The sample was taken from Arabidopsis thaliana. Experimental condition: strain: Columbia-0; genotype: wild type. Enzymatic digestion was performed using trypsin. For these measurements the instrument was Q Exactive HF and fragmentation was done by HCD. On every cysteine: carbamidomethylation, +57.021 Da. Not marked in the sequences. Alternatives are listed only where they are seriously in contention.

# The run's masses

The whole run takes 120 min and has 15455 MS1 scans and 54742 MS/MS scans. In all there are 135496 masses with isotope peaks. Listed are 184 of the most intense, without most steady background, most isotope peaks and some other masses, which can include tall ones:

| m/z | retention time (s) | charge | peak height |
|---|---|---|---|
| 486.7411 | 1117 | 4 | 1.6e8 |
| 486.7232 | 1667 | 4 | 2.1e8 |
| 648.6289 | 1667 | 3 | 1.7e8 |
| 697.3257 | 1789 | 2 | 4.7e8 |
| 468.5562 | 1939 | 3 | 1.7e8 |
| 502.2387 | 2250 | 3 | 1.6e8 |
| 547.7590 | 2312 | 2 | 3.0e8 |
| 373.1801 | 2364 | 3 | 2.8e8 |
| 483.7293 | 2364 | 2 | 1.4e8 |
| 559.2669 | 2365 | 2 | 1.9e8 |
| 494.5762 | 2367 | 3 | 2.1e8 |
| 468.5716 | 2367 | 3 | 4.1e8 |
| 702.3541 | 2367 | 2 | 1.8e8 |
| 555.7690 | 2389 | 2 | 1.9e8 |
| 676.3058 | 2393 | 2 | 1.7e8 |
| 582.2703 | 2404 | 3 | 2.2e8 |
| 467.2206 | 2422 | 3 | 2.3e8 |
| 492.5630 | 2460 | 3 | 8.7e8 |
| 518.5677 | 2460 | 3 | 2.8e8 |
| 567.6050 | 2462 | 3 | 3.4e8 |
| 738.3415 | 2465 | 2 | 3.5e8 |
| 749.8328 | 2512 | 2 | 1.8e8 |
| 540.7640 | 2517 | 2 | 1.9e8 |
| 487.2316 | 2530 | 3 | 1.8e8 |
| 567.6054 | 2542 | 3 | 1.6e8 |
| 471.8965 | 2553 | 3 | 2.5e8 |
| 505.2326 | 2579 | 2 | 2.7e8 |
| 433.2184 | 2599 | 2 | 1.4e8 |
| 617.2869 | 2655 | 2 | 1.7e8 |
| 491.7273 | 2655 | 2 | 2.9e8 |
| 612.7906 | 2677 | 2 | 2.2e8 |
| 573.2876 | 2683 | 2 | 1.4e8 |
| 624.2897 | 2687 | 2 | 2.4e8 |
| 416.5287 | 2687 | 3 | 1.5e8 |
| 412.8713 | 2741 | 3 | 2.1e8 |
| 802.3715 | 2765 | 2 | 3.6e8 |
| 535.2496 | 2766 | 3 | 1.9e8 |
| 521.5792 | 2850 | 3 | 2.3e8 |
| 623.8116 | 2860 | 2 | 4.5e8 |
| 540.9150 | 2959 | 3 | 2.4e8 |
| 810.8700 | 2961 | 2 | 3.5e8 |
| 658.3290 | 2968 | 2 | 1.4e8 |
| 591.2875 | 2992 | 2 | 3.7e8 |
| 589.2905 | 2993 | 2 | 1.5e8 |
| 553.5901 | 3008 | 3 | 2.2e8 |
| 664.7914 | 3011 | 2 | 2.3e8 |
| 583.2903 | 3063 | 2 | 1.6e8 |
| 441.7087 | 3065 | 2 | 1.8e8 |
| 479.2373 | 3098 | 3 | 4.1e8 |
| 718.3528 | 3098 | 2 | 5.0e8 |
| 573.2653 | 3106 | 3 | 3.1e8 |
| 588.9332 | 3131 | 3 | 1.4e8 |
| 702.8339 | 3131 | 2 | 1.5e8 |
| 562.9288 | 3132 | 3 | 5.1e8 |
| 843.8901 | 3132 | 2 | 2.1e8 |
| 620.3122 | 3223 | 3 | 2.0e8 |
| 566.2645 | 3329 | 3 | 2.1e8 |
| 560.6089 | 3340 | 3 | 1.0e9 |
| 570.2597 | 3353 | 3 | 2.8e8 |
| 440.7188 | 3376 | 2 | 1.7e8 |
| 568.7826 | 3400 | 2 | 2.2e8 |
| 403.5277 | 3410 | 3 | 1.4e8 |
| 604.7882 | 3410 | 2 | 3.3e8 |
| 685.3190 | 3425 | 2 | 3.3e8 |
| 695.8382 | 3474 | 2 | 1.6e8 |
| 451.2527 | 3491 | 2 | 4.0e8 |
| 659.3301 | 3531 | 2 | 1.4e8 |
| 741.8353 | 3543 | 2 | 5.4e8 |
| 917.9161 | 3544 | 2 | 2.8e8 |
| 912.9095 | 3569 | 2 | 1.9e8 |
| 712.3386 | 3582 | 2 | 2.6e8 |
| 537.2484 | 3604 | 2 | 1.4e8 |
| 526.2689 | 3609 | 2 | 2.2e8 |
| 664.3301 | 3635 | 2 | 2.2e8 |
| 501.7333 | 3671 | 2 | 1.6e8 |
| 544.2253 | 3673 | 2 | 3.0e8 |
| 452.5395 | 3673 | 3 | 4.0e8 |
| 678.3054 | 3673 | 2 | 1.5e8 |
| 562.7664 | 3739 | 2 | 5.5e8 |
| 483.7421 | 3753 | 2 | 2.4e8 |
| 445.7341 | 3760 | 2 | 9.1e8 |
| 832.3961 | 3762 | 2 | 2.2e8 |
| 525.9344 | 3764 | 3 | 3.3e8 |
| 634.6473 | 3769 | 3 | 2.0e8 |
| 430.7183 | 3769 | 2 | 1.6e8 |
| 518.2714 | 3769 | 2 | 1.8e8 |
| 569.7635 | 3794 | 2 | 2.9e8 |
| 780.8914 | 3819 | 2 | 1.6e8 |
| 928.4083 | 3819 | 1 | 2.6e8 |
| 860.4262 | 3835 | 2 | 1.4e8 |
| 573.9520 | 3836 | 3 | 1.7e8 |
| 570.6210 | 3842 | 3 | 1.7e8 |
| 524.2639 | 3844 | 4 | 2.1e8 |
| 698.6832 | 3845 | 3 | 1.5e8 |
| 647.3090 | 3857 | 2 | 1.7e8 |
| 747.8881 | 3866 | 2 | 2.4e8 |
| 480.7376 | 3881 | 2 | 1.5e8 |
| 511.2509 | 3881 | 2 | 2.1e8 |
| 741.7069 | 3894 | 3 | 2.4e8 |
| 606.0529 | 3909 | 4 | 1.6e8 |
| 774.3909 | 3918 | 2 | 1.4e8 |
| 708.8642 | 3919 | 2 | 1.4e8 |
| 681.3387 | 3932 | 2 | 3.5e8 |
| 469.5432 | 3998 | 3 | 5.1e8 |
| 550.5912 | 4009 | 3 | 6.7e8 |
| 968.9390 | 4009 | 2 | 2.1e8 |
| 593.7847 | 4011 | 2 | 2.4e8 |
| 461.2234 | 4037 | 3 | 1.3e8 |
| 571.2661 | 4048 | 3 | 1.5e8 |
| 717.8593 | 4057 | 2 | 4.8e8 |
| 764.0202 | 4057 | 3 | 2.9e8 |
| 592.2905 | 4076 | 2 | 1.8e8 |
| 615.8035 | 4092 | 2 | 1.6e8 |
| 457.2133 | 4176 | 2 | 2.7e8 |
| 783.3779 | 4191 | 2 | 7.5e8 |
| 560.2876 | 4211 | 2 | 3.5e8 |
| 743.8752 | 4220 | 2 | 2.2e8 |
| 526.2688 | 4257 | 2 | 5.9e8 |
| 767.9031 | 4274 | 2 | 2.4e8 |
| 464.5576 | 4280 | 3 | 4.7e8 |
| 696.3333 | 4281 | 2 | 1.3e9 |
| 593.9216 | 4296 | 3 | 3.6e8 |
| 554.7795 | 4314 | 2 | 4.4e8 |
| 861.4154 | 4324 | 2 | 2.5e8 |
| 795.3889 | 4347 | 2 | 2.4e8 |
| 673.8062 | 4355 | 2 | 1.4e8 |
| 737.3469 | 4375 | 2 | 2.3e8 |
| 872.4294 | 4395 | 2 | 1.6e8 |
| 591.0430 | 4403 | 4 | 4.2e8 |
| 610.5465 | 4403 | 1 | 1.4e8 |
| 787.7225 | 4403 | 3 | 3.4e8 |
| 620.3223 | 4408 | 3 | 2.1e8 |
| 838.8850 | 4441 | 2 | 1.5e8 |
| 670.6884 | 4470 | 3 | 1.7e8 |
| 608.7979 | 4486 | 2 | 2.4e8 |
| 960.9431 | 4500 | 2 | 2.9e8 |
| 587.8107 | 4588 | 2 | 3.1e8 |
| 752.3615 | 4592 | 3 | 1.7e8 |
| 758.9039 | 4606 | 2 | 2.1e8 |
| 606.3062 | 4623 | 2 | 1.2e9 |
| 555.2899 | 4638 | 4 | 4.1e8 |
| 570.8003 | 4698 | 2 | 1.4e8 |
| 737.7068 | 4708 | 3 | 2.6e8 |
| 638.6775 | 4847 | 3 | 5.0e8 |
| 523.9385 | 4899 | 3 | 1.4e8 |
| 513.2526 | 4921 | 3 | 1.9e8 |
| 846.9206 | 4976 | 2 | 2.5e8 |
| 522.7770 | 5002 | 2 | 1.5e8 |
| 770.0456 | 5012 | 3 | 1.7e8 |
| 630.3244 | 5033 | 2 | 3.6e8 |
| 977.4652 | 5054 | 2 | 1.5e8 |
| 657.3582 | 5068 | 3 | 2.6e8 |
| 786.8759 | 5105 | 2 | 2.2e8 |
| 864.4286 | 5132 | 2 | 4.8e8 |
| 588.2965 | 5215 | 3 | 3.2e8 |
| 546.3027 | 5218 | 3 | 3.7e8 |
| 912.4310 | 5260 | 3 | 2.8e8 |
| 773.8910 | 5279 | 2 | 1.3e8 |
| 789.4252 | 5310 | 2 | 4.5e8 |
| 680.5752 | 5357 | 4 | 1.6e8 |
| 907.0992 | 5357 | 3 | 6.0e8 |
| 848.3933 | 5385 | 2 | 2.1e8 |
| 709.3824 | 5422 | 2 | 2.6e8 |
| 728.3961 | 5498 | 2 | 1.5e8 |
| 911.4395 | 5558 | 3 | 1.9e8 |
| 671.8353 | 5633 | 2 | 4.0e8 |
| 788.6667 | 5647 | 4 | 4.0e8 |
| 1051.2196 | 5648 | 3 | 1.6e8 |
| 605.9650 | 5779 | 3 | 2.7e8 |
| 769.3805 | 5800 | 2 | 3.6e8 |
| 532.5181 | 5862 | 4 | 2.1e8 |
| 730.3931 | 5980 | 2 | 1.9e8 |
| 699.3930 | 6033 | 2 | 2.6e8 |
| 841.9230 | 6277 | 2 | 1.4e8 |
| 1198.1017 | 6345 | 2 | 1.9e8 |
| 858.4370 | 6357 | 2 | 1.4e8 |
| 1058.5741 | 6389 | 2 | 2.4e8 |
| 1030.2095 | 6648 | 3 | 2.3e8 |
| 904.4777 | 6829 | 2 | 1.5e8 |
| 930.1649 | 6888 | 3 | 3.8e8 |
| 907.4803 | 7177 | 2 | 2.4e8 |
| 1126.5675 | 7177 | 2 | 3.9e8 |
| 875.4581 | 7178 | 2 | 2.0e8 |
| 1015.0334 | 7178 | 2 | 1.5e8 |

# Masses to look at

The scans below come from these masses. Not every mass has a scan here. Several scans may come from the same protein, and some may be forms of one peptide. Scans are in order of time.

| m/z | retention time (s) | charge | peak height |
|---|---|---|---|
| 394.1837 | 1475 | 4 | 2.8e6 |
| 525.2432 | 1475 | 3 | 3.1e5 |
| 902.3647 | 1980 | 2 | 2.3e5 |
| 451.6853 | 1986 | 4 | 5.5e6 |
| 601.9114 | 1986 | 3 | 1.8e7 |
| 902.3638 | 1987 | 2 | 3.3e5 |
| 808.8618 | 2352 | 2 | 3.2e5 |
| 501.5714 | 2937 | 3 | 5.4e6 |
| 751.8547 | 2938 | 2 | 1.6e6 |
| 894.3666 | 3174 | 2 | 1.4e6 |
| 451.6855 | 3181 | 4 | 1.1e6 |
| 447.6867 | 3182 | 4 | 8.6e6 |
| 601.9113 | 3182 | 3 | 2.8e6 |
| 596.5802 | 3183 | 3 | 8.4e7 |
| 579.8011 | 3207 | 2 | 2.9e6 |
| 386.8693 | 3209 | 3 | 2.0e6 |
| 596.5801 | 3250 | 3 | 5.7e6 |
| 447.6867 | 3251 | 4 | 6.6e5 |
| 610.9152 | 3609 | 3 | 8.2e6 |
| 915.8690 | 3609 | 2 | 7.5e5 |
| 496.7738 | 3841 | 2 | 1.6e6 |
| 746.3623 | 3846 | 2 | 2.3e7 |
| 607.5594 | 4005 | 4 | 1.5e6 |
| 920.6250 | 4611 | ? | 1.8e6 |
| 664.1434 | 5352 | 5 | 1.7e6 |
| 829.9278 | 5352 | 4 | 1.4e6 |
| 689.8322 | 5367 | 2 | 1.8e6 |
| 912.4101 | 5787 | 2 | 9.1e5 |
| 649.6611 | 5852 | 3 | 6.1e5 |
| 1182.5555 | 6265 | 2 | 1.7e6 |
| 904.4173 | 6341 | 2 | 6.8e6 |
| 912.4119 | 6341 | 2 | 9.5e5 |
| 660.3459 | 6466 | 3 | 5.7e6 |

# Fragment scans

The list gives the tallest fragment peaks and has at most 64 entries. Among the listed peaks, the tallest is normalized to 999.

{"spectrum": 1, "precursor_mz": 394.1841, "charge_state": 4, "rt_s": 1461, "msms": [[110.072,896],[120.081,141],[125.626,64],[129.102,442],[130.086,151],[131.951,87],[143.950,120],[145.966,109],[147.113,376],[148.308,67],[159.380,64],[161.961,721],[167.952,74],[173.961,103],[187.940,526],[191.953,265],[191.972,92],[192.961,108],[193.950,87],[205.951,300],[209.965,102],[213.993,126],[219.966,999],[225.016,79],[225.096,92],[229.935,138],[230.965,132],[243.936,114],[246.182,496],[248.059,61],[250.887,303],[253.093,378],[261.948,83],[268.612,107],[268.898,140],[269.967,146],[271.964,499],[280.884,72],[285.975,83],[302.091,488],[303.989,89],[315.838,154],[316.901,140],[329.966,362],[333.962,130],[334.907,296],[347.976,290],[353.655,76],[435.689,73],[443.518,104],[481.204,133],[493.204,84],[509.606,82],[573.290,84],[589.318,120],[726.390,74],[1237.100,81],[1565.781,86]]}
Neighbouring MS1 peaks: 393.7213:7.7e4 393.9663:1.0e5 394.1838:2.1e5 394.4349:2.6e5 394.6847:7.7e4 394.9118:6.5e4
Peak identities: 147.113 y1, 246.182 y2, 589.318 y5, 253.093 b2, 493.204 b8 2+, 443.518 b11 3+, 129.102 y1-H2O, 130.086 y1-NH3, 225.096 a2, 481.204 int(HLDD), 110.072 immonium H, 120.081 immonium F
Likeliest peptide: DHSSHFHHLDDVK
Confidence: fairly confident, 90%

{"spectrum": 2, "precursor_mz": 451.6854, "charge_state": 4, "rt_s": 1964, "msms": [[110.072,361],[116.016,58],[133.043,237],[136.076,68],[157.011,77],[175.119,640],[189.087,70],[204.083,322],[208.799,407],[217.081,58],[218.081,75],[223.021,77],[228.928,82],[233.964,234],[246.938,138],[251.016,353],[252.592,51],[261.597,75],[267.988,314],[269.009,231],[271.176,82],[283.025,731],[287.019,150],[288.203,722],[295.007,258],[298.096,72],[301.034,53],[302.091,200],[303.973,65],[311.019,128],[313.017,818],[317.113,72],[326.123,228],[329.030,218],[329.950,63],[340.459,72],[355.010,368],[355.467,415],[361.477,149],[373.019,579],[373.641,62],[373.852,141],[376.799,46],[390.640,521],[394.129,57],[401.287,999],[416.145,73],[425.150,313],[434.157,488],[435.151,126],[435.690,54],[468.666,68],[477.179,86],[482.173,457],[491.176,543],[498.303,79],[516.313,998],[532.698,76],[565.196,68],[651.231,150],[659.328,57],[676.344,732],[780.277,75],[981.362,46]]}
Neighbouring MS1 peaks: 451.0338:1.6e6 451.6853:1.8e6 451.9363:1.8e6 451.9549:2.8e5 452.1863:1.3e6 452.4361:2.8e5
Peak identities: 175.119 y1, 288.203 y2, 401.287 y3, 516.313 y4, 676.344 y5, 298.096 b2, 435.151 b3, 218.081 b3 2+, 261.597 b4 2+, 651.231 b5, 780.277 b6, 390.640 b6 2+, 434.157 b7 2+, 491.176 b8 2+, 376.799 b9 3+, 271.176 y2-NH3, 498.303 y4-H2O, 252.592 b4-H2O 2+, 317.113 b5-H2O 2+, 425.150 b7-H2O 2+, 482.173 b8-H2O 2+, 189.087 int(SE-CO), 217.081 int(SE), 110.072 immonium H, 133.043 immonium C(cam)
Likeliest peptide: HCHSEESNM(ox)CDLLR
Confidence: confident, 99%

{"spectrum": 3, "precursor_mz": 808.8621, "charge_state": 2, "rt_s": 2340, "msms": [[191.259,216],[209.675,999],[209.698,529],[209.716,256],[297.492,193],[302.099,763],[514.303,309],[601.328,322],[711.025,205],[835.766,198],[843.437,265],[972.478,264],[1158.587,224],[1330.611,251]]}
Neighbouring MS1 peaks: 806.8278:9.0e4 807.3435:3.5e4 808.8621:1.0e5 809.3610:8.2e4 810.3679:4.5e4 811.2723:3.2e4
Peak identities: 514.303 y4, 601.328 y5, 843.437 y7, 972.478 y8, 1158.587 y10, 1330.611 y12
Likeliest peptide: GGGDGDSVENQSPELR
Confidence: fairly confident, 90%

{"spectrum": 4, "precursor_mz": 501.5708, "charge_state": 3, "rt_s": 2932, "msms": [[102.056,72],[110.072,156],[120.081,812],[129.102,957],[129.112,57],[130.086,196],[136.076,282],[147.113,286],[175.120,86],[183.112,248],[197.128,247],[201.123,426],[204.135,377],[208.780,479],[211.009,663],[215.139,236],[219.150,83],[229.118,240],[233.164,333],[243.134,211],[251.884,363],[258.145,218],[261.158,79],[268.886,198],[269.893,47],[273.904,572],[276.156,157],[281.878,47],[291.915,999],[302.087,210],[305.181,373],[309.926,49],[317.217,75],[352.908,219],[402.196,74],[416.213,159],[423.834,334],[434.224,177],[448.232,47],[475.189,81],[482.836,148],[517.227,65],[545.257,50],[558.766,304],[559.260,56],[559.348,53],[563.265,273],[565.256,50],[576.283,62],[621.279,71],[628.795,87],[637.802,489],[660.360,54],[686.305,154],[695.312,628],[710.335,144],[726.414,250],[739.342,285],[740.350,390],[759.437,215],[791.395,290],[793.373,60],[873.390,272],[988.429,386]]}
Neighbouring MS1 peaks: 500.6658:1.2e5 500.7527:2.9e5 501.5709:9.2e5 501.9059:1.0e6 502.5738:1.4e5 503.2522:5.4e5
Peak identities: 147.113 y1, 204.135 y2, 305.181 y3, 434.224 y4, 563.265 y5, 710.335 y6, 873.390 y7, 988.429 y8, 558.766 y9 2+, 637.802 y11 2+, 695.312 y12 2+, 229.118 b2, 258.145 b5 2+, 793.373 b7, 129.102 y1-H2O, 130.086 y1-NH3, 416.213 y4-H2O, 545.257 y5-H2O, 628.795 y11-H2O 2+, 686.305 y12-H2O 2+, 201.123 a2, 402.196 int(DGTK), 102.056 immonium E, 120.081 immonium F, 136.076 immonium Y
Likeliest peptide: LDGTKDYFEETGK
Confidence: confident, 99%

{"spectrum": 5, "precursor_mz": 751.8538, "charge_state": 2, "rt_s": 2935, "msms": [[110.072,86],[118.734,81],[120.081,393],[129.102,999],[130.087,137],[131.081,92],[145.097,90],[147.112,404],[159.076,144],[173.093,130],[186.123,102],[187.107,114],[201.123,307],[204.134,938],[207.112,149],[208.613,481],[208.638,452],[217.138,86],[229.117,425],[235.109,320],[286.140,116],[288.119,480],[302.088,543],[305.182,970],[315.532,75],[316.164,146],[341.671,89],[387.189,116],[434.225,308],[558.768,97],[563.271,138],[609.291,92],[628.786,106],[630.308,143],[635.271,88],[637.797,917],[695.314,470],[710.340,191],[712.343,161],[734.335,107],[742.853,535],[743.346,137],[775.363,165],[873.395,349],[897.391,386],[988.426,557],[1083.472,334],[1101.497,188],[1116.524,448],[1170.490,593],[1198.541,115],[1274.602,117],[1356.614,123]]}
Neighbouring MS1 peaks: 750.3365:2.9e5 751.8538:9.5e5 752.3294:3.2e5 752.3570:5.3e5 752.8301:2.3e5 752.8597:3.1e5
Same neutral mass as scan 4, at another charge and at about the same time. Shared peaks include scan 4's y4, y5, y6, y7, y8, y9 2+, y11 2+ and y12 2+.
Peak identities: 147.112 y1, 204.134 y2, 305.182 y3, 434.225 y4, 563.271 y5, 710.340 y6, 873.395 y7, 988.426 y8, 1116.524 y9, 558.768 y9 2+, 609.291 y10 2+, 1274.602 y11, 637.797 y11 2+, 695.314 y12 2+, 229.117 b2, 286.140 b3, 387.189 b4, 630.308 b6, 1198.541 b10, 1356.614 b12, 129.102 y1-H2O, 130.087 y1-NH3, 186.123 y2-H2O, 187.107 y2-NH3, 628.786 y11-H2O 2+, 775.363 b7-H2O, 201.123 a2, 742.853 precursor-H2O 2+, 743.346 precursor-NH3 2+, 131.081 int(GT-CO), 159.076 int(GT), 288.119 int(ETG), 120.081 immonium F
Likeliest peptide: LDGTKDYFEETGK
Confidence: confident, 99%

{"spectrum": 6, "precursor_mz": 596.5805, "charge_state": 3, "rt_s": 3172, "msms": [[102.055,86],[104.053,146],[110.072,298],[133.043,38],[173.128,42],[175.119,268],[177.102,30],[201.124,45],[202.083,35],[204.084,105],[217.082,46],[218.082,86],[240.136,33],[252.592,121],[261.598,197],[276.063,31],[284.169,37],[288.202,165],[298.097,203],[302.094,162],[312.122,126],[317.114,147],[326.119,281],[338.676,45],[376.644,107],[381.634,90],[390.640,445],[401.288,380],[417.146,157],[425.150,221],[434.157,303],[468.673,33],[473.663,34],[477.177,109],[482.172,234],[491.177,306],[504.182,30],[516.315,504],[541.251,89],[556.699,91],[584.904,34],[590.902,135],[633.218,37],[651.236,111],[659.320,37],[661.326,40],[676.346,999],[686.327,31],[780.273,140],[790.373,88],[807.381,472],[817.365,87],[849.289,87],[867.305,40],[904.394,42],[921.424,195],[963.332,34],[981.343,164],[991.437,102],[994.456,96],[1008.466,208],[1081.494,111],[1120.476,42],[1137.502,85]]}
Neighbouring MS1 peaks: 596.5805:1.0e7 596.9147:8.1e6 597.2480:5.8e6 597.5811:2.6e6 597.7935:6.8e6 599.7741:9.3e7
Against scan 2, the neutral mass is about 15.99 Da lighter. The peaks in common include scan 2's b6 2+, b7 2+, b8 2+, y1, y2, y3, y4 and y5.
Peak identities: 175.119 y1, 288.202 y2, 401.288 y3, 516.315 y4, 676.346 y5, 338.676 y5 2+, 807.381 y6, 921.424 y7, 1008.466 y8, 1137.502 y9, 298.097 b2, 218.082 b3 2+, 261.598 b4 2+, 651.236 b5, 326.119 b5 2+, 780.273 b6, 390.640 b6 2+, 867.305 b7, 434.157 b7 2+, 981.343 b8, 491.177 b8 2+, 556.699 b9 2+, 659.320 y5-NH3, 904.394 y7-NH3, 991.437 y8-NH3, 1120.476 y9-NH3, 417.146 b3-H2O, 504.182 b4-H2O, 252.592 b4-H2O 2+, 633.218 b5-H2O, 317.114 b5-H2O 2+, 381.634 b6-H2O 2+, 849.289 b7-H2O, 425.150 b7-H2O 2+, 963.332 b8-H2O, 482.172 b8-H2O 2+, 590.902 precursor-NH3 3+, 202.083 int(SN), 217.082 int(SE), 276.063 int(CD), 102.055 immonium E, 104.053 immonium M, 110.072 immonium H, 133.043 immonium C(cam)
Likeliest peptide: HCHSEESNMCDLLR
Confidence: confident, 99%

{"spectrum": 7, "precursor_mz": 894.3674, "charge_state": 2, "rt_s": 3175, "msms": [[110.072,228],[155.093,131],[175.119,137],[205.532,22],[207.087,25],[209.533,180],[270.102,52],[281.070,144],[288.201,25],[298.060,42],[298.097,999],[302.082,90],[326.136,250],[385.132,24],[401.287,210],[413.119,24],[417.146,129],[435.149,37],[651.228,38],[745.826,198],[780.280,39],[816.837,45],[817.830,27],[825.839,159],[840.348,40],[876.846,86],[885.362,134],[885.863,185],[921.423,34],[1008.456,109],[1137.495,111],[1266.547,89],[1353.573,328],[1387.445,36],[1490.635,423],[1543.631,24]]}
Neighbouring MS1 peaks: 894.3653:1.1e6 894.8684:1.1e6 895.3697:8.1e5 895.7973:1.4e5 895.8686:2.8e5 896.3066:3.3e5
The same neutral mass as scan 6, at another charge and at about the same time. Recurring here: scan 6's b5, b6, y1, y2, y3, y7, y8 and y9.
Peak identities: 175.119 y1, 288.201 y2, 401.287 y3, 921.423 y7, 1008.456 y8, 1137.495 y9, 1266.547 y10, 1353.573 y11, 1490.635 y12, 745.826 y12 2+, 825.839 y13 2+, 298.097 b2, 435.149 b3, 651.228 b5, 780.280 b6, 1387.445 b11, 816.837 y13-H2O 2+, 417.146 b3-H2O, 270.102 a2, 885.362 precursor-H2O 2+, 885.863 precursor-NH3 2+, 385.132 int(CHS), 110.072 immonium H
Likeliest peptide: HCHSEESNMCDLLR
Confidence: confident, 99%

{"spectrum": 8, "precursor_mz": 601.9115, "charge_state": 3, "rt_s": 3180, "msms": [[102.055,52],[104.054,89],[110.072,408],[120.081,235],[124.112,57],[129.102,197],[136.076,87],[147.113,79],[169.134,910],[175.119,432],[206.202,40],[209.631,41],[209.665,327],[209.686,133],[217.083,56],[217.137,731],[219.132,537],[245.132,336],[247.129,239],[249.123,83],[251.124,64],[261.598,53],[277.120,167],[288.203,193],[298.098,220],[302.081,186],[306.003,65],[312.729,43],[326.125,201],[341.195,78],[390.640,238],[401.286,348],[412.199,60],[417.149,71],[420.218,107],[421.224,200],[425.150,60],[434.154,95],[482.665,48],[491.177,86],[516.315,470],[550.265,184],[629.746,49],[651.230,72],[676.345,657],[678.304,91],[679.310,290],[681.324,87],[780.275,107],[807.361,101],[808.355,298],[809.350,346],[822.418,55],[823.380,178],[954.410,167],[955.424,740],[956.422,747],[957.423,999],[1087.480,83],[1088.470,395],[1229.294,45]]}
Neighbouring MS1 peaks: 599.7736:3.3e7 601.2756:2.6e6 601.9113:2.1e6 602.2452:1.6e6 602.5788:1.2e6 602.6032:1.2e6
The same neutral mass as scan 2, in a different charge state, but 20 min later. Shared peaks include that scan's b6 2+, b7 2+, b8 2+, y1, y2, y3, y4 and y5.
Peak identities: 175.119 y1, 288.203 y2, 401.286 y3, 516.315 y4, 676.345 y5, 823.380 y6, 412.199 y6 2+, 298.098 b2, 261.598 b4 2+, 651.230 b5, 780.275 b6, 390.640 b6 2+, 434.154 b7 2+, 491.177 b8 2+, 417.149 b3-H2O, 425.150 b7-H2O 2+, 482.665 b8-NH3 2+, 102.055 immonium E, 104.054 immonium M, 110.072 immonium H
Likeliest peptide: HCHSEESNM(ox)CDLLR
Confidence: confident, 99%

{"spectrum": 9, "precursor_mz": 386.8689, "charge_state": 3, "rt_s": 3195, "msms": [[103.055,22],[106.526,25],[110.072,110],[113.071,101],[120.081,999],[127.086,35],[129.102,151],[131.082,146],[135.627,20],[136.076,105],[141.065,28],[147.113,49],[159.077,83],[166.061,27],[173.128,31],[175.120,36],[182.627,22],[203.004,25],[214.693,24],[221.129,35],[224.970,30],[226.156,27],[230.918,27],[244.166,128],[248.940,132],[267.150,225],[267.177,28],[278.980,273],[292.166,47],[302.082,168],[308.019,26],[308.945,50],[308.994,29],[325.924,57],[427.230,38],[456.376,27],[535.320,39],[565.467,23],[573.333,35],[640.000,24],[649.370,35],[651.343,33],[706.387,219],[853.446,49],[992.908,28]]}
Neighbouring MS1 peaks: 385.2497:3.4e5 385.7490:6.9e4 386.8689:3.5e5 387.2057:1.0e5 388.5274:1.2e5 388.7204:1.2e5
Peak identities: 147.113 y1, 244.166 y2, 535.320 y4, 649.370 y5, 706.387 y6, 853.446 y7, 427.230 y7 2+, 159.077 b2, 129.102 y1-H2O, 226.156 y2-H2O, 141.065 b2-H2O, 131.082 a2, 292.166 int(YK), 120.081 immonium F, 136.076 immonium Y
Likeliest peptide: GTFFGNYKPK
Confidence: confident, 99%

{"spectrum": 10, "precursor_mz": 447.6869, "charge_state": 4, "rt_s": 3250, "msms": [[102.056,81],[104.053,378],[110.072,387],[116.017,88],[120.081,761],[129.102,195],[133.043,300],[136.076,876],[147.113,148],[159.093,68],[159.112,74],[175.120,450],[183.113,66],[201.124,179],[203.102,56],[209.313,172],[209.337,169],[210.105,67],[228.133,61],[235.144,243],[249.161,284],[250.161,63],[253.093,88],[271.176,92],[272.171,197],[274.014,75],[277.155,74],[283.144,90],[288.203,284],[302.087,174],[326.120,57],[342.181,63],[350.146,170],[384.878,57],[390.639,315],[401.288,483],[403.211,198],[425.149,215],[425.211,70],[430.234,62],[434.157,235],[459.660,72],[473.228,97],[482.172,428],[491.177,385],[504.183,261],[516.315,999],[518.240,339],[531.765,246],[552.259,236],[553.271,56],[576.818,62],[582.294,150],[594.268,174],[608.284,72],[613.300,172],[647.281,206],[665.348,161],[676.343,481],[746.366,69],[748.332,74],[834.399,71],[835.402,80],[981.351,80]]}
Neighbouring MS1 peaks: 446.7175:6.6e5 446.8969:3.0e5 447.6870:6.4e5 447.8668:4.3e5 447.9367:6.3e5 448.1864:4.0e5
The same neutral mass as scan 6, in a different charge state. Shared peaks include that scan's b7 2+, b8, b8 2+, y1, y2, y3, y4 and y5.
Peak identities: 175.120 y1, 288.203 y2, 401.288 y3, 516.315 y4, 676.343 y5, 326.120 b5 2+, 390.639 b6 2+, 434.157 b7 2+, 981.351 b8, 491.177 b8 2+, 271.176 y2-NH3, 504.183 b4-H2O, 425.149 b7-H2O 2+, 482.172 b8-H2O 2+, 102.056 immonium E, 104.053 immonium M, 110.072 immonium H, 133.043 immonium C(cam)
Likeliest peptide: HCHSEESNMCDLLR
Confidence: confident, 99%
Probably co-isolated: HDPPFTEDMPR [z=3] - 253.093 b2, 272.171 y2, 350.146 b3, 403.211 y3, 518.240 y4, 594.268 b5, 647.281 y5, 748.332 y6

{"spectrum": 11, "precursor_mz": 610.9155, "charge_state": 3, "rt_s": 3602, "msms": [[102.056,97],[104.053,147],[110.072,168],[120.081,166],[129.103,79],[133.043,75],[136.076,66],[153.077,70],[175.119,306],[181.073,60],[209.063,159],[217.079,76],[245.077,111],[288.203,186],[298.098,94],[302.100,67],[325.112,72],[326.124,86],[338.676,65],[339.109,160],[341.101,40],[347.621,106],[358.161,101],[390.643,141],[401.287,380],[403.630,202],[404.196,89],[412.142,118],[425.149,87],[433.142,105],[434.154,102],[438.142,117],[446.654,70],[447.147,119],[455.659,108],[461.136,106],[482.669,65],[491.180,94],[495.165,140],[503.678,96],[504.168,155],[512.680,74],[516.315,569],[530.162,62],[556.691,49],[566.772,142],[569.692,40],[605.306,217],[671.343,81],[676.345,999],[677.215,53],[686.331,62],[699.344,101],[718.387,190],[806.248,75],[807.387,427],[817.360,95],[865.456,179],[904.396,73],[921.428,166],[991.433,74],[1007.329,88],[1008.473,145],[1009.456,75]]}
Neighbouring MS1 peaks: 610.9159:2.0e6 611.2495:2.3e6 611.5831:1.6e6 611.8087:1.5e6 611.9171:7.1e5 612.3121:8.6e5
Against scan 7, the neutral mass is about 43.00 Da heavier. Shared peaks include scan 7's y1, y2, y3 and y7. Shifted by that mass: scan 7's b2 to 341.101.
Peak identities: 175.119 y1, 288.203 y2, 401.287 y3, 516.315 y4, 676.345 y5, 338.676 y5 2+, 807.387 y6, 404.196 y6 2+, 921.428 y7, 181.073 b1, 341.101 b2, 347.621 b5 2+, 412.142 b6 2+, 455.659 b7 2+, 512.680 b8 2+, 904.396 y7-NH3, 991.433 y8-NH3, 446.654 b7-H2O 2+, 1007.329 b8-NH3, 503.678 b8-H2O 2+, 504.168 b8-NH3 2+, 569.692 b9-NH3 2+, 153.077 a1, 298.098 int(CH), 102.056 immonium E, 104.053 immonium M, 110.072 immonium H, 133.043 immonium C(cam)
Likeliest peptide: (carb)-HCHSEESNMCDLLR
Confidence: fairly confident, 85%
Competing matches: other - doubtful, 15%

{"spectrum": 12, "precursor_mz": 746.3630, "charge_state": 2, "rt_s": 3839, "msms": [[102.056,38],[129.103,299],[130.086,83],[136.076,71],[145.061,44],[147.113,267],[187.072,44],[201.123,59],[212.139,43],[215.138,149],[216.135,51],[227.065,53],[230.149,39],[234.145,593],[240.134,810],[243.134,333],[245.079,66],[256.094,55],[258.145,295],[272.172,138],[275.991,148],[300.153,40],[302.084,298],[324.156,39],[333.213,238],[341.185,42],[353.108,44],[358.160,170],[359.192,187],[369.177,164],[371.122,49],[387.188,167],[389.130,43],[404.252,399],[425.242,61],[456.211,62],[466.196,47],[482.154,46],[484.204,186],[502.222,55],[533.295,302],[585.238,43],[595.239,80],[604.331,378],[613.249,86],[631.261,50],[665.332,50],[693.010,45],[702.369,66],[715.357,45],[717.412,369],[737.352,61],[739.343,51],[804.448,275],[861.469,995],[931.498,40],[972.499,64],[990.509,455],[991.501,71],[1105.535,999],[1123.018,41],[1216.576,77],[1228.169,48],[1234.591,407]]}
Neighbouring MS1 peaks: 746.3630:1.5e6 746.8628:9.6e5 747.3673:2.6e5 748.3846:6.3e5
Peak identities: 147.113 y1, 234.145 y2, 333.213 y3, 404.252 y4, 533.295 y5, 604.331 y6, 717.412 y7, 804.448 y8, 861.469 y9, 990.509 y10, 1105.535 y11, 1234.591 y12, 145.061 b2, 258.145 b3, 387.188 b4, 502.222 b5, 631.261 b6, 129.103 y1-H2O, 130.086 y1-NH3, 216.135 y2-H2O, 972.499 y10-H2O, 1216.576 y12-H2O, 665.332 y13-H2O 2+, 240.134 b3-H2O, 369.177 b4-H2O, 484.204 b5-H2O, 613.249 b6-H2O, 230.149 a3, 359.192 a4, 737.352 precursor-H2O 2+, 187.072 int(EG), 201.123 int(SL), 215.138 int(LE-CO), 227.065 int(ED-H2O), 243.134 int(LE), 245.079 int(ED), 300.153 int(EAV), 358.160 int(LED), 389.130 int(DEGS), 102.056 immonium E
Likeliest peptide: GSLEDEGSLAEAVSK
Confidence: confident, 99%

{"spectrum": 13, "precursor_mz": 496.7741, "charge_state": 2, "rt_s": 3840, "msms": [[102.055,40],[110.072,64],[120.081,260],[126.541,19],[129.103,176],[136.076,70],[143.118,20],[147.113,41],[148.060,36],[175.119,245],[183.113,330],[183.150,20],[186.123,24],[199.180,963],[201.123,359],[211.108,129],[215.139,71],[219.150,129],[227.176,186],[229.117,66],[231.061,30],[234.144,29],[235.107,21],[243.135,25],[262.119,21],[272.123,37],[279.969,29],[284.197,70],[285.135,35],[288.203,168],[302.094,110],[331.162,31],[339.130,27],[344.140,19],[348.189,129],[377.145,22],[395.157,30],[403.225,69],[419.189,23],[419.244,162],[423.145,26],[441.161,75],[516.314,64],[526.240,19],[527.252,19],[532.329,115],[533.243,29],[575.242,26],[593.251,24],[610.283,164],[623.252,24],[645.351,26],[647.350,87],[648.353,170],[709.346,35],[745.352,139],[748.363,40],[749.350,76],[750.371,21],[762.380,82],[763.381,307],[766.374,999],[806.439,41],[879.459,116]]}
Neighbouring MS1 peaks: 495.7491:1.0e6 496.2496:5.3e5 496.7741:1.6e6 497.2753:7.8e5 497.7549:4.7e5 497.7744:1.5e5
Peak identities: 147.113 y1, 234.144 y2, 348.189 y3, 610.283 y5, 709.346 y6, 766.374 y7, 879.459 y8, 227.176 b2, 284.197 b3, 129.103 y1-H2O, 331.162 y3-NH3, 593.251 y5-NH3, 748.363 y7-H2O, 749.350 y7-NH3, 199.180 a2, 262.119 int(FN), 272.123 int(GVD), 377.145 int(DFN), 419.189 int(GVDF), 120.081 immonium F
Likeliest peptide: IIGVDFNSK
Confidence: confident, 99%
Probably co-isolated: EVDDLMIR [z=2] - 175.119 y1, 229.117 b2, 288.203 y2, 419.244 y3, 532.329 y4, 647.350 y5, 762.380 y6

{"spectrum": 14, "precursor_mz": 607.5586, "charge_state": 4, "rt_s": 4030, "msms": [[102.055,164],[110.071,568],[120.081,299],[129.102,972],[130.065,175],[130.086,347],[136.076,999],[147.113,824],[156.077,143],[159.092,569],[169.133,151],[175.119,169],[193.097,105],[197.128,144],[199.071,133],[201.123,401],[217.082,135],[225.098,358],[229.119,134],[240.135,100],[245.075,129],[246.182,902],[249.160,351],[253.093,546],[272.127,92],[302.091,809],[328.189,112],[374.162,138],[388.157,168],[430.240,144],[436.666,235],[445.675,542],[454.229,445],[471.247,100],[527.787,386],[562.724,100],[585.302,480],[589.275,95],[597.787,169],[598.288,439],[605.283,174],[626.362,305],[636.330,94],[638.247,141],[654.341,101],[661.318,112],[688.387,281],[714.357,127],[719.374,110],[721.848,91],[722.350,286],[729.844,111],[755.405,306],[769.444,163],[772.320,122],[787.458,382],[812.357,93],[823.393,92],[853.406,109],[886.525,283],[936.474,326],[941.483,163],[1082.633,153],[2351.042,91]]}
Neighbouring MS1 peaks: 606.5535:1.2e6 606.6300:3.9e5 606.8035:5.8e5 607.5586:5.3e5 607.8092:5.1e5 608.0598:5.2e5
Peak identities: 147.113 y1, 246.182 y2, 688.387 y6, 787.458 y7, 886.525 y8, 1082.633 y10, 769.444 y14 2+, 253.093 b2, 638.247 b6, 388.157 b7 2+, 445.675 b8 2+, 129.102 y1-H2O, 130.086 y1-NH3, 436.666 b8-H2O 2+, 225.098 a2, 328.189 int(VDL), 102.055 immonium E, 110.071 immonium H
Likeliest peptide: DHQEAGHDPTEKPVVVDLVDVK
Confidence: fairly confident, 90%

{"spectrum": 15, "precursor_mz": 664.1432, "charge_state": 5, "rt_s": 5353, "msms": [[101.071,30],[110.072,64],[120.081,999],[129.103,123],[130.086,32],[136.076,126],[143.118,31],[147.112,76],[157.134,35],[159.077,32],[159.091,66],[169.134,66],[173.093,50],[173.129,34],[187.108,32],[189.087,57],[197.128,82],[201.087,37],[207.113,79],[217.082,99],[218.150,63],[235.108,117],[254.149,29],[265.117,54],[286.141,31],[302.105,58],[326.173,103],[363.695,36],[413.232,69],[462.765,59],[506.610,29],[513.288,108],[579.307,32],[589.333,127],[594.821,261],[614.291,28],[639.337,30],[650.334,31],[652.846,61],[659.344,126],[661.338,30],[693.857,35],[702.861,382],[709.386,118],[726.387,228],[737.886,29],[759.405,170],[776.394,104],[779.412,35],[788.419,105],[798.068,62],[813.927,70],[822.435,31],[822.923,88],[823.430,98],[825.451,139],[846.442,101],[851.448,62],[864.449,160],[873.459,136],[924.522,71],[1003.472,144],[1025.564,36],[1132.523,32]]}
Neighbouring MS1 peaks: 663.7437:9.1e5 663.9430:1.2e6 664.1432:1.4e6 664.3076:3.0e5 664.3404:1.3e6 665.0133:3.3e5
Peak identities: 147.112 y1, 218.150 y2, 589.333 y6, 726.387 y7, 363.695 y7 2+, 825.451 y8, 413.232 y8 2+, 924.522 y9, 462.765 y9 2+, 1025.564 y10, 513.288 y10 2+, 594.821 y11 2+, 659.344 y12 2+, 702.861 y13 2+, 776.394 y14 2+, 235.108 b2, 579.307 b10 2+, 652.846 b11 2+, 709.386 b12 2+, 737.886 b13 2+, 788.419 b14 2+, 129.103 y1-H2O, 130.086 y1-NH3, 650.334 y12-H2O 2+, 693.857 y13-H2O 2+, 779.412 b14-H2O 2+, 822.923 b15-H2O 2+, 823.430 b15-NH3 2+, 873.459 b16-H2O 2+, 207.113 a2, 159.077 int(GT), 189.087 int(TS), 217.082 int(SE), 265.117 int(YT), 101.071 immonium Q, 110.072 immonium H, 120.081 immonium F, 136.076 immonium Y
Likeliest peptide: FSINGKPIYHFLGTSTFSEYTVVHSGQVAK isolated at M+2
Confidence: confident, 99%

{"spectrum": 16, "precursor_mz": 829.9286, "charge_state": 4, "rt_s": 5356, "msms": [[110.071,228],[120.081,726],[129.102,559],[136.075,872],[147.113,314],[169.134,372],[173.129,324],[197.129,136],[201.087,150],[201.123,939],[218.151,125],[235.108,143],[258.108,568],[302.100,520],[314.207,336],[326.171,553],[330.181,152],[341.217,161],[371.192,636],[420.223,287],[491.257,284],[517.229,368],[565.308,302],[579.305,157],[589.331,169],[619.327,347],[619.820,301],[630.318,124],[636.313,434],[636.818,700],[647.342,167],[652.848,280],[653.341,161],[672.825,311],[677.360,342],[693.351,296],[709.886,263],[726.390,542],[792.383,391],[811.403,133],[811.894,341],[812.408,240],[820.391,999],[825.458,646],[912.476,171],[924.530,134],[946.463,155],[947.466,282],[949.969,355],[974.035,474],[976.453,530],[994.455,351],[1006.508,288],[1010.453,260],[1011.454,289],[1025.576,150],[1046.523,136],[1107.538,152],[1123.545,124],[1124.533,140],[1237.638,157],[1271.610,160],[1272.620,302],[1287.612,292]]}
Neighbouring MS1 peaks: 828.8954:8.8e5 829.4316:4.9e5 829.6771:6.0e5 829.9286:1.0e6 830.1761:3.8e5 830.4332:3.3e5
Peak identities: 147.113 y1, 218.151 y2, 589.331 y6, 726.390 y7, 825.458 y8, 924.530 y9, 1025.576 y10, 235.108 b2, 579.305 b10 2+, 652.848 b11 2+, 129.102 y1-H2O, 201.123 y2-NH3, 330.181 b3-H2O, 630.318 b6-NH3, 110.071 immonium H, 120.081 immonium F, 136.075 immonium Y
Likeliest peptide: FSINGKPIYHFLGTSTFSEYTVVHSGQVAK isolated at M+2
Confidence: fairly confident, 85%
Competing matches: other - doubtful, 15%

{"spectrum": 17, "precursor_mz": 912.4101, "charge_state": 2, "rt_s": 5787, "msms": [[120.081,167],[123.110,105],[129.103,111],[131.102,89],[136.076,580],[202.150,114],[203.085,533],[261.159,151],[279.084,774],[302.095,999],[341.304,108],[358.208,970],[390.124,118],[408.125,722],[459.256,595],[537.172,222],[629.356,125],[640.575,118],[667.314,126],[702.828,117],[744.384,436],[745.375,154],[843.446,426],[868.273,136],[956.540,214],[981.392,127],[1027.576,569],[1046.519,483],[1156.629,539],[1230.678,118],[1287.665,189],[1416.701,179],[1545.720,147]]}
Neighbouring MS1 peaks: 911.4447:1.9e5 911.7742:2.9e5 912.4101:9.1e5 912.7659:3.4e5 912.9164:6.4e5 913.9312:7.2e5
Peak identities: 261.159 y2, 358.208 y3, 459.256 y4, 629.356 y6, 744.384 y7, 843.446 y8, 956.540 y9, 1027.576 y10, 1156.629 y11, 1287.665 y12, 1416.701 y13, 1545.720 y14, 279.084 b2, 408.125 b3, 537.172 b4, 868.273 b7, 981.392 b8, 129.103 y1-H2O
Likeliest peptide: M(ox)MEEMEAIVDAVTPNK
Confidence: tentative, 50%
Competing matches: MM(ox)EEMEAIVDAVTPNK - tentative, 40%

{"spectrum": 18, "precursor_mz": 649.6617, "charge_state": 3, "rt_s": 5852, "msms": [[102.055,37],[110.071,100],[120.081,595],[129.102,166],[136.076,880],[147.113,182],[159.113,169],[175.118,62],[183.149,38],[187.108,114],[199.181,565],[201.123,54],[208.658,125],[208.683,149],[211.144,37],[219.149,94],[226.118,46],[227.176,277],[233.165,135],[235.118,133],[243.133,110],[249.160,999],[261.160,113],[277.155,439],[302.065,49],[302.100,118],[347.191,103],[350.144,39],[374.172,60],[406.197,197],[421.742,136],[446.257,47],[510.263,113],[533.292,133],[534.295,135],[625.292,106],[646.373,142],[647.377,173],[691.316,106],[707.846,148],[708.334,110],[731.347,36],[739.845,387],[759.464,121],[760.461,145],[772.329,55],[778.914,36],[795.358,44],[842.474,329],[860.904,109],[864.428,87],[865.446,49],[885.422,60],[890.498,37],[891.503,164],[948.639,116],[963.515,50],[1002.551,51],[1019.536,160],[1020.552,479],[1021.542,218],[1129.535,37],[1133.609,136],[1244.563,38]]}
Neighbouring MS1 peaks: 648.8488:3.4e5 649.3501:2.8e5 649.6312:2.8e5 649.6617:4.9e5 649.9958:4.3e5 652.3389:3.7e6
Peak identities: 175.118 y1, 510.263 y4, 625.292 y5, 772.329 y6, 885.422 y7, 1129.535 y9, 1244.563 y10, 691.316 y11 2+, 739.845 y12 2+, 860.904 y14 2+, 227.176 b2, 708.334 y6-CH4SO, 707.846 y12-CH4SO 2+, 795.358 y13-H2O 2+, 199.181 a2, 350.144 int(PHD), 102.055 immonium E, 110.071 immonium H, 120.081 immonium F
Likeliest peptide: LLLEPHDLMLM(ox)DFTSR
Confidence: confident, 99%
Probably co-isolated: YLEMLLSVAEK [z=2] - 147.113 y1, 277.155 b2, 347.191 y3, 406.197 b3, 446.257 y4, 533.292 y5, 646.373 y6, 759.464 y7, 890.498 y8, 1019.536 y9

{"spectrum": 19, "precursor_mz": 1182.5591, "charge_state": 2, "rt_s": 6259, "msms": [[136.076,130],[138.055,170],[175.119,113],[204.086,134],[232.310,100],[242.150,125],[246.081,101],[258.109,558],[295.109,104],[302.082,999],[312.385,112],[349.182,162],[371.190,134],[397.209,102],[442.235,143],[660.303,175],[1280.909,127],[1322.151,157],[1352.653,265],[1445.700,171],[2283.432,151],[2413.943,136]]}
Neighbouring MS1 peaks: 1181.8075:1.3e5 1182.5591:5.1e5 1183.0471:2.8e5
Peak identities: nothing assigned
Likeliest peptide: none found

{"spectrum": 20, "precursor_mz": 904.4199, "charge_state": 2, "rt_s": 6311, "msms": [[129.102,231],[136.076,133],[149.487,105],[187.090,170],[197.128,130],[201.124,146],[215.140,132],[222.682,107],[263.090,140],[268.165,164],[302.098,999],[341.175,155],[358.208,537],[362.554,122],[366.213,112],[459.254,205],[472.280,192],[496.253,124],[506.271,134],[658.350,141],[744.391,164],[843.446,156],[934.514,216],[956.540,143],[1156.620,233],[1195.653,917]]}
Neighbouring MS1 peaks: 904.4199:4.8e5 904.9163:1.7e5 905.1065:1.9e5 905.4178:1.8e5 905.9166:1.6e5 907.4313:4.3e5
Peak identities: 358.208 y3, 459.254 y4, 744.391 y7, 843.446 y8, 956.540 y9, 1156.620 y11, 263.090 b2, 129.102 y1-H2O
Likeliest peptide: MMEEMEAIVDAVTPNK
Confidence: fairly confident, 90%

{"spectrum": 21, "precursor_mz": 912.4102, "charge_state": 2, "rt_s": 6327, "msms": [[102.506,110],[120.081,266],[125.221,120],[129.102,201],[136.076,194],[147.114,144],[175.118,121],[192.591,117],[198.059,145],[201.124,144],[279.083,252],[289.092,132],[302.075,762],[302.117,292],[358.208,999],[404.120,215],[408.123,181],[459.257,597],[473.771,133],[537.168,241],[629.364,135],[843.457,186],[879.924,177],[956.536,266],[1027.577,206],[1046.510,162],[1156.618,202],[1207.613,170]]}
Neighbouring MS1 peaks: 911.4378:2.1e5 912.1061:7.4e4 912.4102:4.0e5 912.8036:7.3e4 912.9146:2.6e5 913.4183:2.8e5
Relative to scan 20, the neutral mass is about 15.98 Da heavier. Recurring here: scan 20's y3, y4, y8, y9 and y11.
Peak identities: 147.114 y1, 358.208 y3, 459.257 y4, 629.364 y6, 843.457 y8, 956.536 y9, 1027.577 y10, 1156.618 y11, 279.083 b2, 408.123 b3, 537.168 b4, 129.102 y1-H2O, 201.124 int(VT)
Likeliest peptide: M(ox)MEEMEAIVDAVTPNK
Confidence: tentative, 60%
Competing matches: MM(ox)EEMEAIVDAVTPNK - tentative, 40%

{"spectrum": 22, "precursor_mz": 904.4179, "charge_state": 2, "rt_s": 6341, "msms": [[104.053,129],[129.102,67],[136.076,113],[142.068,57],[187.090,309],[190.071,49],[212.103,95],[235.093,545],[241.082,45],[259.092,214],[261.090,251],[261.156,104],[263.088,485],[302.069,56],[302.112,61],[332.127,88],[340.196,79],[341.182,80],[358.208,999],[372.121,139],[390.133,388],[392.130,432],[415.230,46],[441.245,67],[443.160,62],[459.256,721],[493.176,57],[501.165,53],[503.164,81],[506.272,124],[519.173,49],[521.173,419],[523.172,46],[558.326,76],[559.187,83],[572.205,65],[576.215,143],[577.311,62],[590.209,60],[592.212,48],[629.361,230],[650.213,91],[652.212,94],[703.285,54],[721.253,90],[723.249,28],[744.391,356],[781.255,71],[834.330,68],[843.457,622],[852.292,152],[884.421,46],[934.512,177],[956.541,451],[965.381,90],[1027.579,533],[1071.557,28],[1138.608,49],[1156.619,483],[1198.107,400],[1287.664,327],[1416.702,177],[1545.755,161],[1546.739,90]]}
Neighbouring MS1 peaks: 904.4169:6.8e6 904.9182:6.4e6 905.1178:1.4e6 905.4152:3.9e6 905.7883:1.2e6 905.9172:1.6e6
Same precursor as scan 20. The peaks in common include that scan's b2, y3, y4, y7, y8, y9 and y11.
Peak identities: 261.156 y2, 358.208 y3, 459.256 y4, 558.326 y5, 629.361 y6, 744.391 y7, 843.457 y8, 956.541 y9, 1027.579 y10, 1156.619 y11, 1287.664 y12, 1416.702 y13, 1545.755 y14, 263.088 b2, 392.130 b3, 521.173 b4, 652.212 b5, 781.255 b6, 852.292 b7, 965.381 b8, 129.102 y1-H2O, 340.196 y3-H2O, 341.182 y3-NH3, 441.245 y4-H2O, 1138.608 y11-H2O, 503.164 b4-H2O, 235.093 a2, 493.176 a4, 212.103 int(PN), 241.082 int(EE-H2O), 259.092 int(EE), 261.090 int(ME), 332.127 int(MEA), 372.121 int(MEE-H2O), 390.133 int(MEE), 519.173 int(EEME), 104.053 immonium M
Likeliest peptide: MMEEMEAIVDAVTPNK
Confidence: confident, 99%

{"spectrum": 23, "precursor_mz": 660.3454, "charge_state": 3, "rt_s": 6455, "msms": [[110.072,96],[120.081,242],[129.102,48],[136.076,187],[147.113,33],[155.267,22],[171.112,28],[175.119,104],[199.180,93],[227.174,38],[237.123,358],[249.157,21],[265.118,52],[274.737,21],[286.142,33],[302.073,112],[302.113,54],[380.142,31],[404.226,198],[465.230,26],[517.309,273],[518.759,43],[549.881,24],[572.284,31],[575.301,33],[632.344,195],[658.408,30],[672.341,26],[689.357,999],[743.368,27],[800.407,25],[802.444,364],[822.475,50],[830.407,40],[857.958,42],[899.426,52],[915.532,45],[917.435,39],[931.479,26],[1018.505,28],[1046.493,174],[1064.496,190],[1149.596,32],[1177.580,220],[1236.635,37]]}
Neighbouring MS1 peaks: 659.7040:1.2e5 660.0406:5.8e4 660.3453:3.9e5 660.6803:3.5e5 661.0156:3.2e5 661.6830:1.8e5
Peak identities: 175.119 y1, 404.226 y3, 517.309 y4, 632.344 y5, 689.357 y6, 802.444 y7, 915.532 y8, 1236.635 y11, 857.958 y15 2+, 265.118 b2, 380.142 b3, 743.368 b6, 830.407 b7, 917.435 b8, 1064.496 b9, 1177.580 b10, 672.341 y6-NH3, 899.426 b8-H2O, 1046.493 b9-H2O, 237.123 a2, 1149.596 a10, 171.112 int(LG), 199.180 int(LL-CO), 227.174 int(LL), 110.072 immonium H, 120.081 immonium F, 136.076 immonium Y
Likeliest peptide: TYDLLHSSFLLGDLTQR
Confidence: confident, 99%

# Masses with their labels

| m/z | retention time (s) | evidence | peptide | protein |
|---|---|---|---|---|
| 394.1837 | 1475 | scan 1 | DHSSHFHHLDDVK | At5g18200 |
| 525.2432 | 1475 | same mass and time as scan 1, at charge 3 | DHSSHFHHLDDVK | At5g18200 |
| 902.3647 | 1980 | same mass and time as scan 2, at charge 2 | HCHSEESNM(ox)CDLLR | ADH1 |
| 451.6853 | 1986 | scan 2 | HCHSEESNM(ox)CDLLR | ADH1 |
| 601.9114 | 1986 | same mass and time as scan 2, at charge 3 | HCHSEESNM(ox)CDLLR | ADH1 |
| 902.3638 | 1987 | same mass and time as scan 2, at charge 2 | HCHSEESNM(ox)CDLLR | ADH1 |
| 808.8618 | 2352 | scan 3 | GGGDGDSVENQSPELR | At5g18200 |
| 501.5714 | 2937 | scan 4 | LDGTKDYFEETGK | At5g18200 |
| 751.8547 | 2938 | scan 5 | LDGTKDYFEETGK | At5g18200 |
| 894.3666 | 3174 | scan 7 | HCHSEESNMCDLLR | ADH1 |
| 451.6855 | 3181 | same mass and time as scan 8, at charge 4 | HCHSEESNM(ox)CDLLR | ADH1 |
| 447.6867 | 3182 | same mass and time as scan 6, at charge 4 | HCHSEESNMCDLLR | ADH1 |
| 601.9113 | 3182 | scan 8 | HCHSEESNM(ox)CDLLR | ADH1 |
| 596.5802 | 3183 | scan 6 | HCHSEESNMCDLLR | ADH1 |
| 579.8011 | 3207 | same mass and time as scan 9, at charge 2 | GTFFGNYKPK | ADH1 |
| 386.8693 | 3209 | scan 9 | GTFFGNYKPK | ADH1 |
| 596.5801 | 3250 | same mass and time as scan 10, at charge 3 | HCHSEESNMCDLLR | ADH1 |
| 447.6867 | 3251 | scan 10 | HCHSEESNMCDLLR | ADH1 |
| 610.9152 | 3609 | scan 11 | (carb)-HCHSEESNMCDLLR | ADH1 |
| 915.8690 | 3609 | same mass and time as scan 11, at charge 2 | (carb)-HCHSEESNMCDLLR | ADH1 |
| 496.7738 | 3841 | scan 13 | IIGVDFNSK | ADH1 |
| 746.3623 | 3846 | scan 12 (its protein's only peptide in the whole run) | GSLEDEGSLAEAVSK | PLR3 (rests on one peptide) |
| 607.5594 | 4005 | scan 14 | DHQEAGHDPTEKPVVVDLVDVK | GH3.15 |
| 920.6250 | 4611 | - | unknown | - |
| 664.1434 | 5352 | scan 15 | FSINGKPIYHFLGTSTFSEYTVVHSGQVAK isolated at M+2 | ADH1 |
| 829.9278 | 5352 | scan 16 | FSINGKPIYHFLGTSTFSEYTVVHSGQVAK isolated at M+2 | ADH1 |
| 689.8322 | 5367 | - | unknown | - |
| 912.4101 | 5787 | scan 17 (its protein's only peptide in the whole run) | M(ox)MEEMEAIVDAVTPNK (site uncertain) | At1g17490/F1L3_4 (Q9LNQ6) (rests on one peptide) |
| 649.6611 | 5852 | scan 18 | LLLEPHDLMLM(ox)DFTSR | GH3.15 |
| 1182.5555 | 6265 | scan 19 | unknown | - |
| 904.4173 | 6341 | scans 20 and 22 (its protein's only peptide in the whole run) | MMEEMEAIVDAVTPNK | At1g17490/F1L3_4 (Q9LNQ6) (rests on one peptide) |
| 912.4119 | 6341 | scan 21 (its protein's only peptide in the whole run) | M(ox)MEEMEAIVDAVTPNK (site uncertain) | At1g17490/F1L3_4 (Q9LNQ6) (rests on one peptide) |
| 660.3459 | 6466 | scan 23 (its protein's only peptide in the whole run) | TYDLLHSSFLLGDLTQR | At2g40280 (rests on one peptide) |

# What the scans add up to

- Scans 1, 3, 4 and 5: 3 peptides of ADP-glucose phosphorylase (At5g18200, Q9FK51). These scans cover residues 11-26, 203-215 and 254-266 of its 351 residues.
- Scans 2, 6, 7, 8, 9, 10, 11, 13, 15 and 16: 4 peptides of Alcohol dehydrogenase class-P (ADH1, P06525). These scans cover residues 104-117, 133-162, 222-230 and 319-328 of its 379 residues.
- Scans 14 and 18: 2 peptides of Indole-3-acetic acid-amido synthetase GH3.15 (GH3.15, Q8GZ29). These scans cover residues 365-386 and 453-468 of its 595 residues.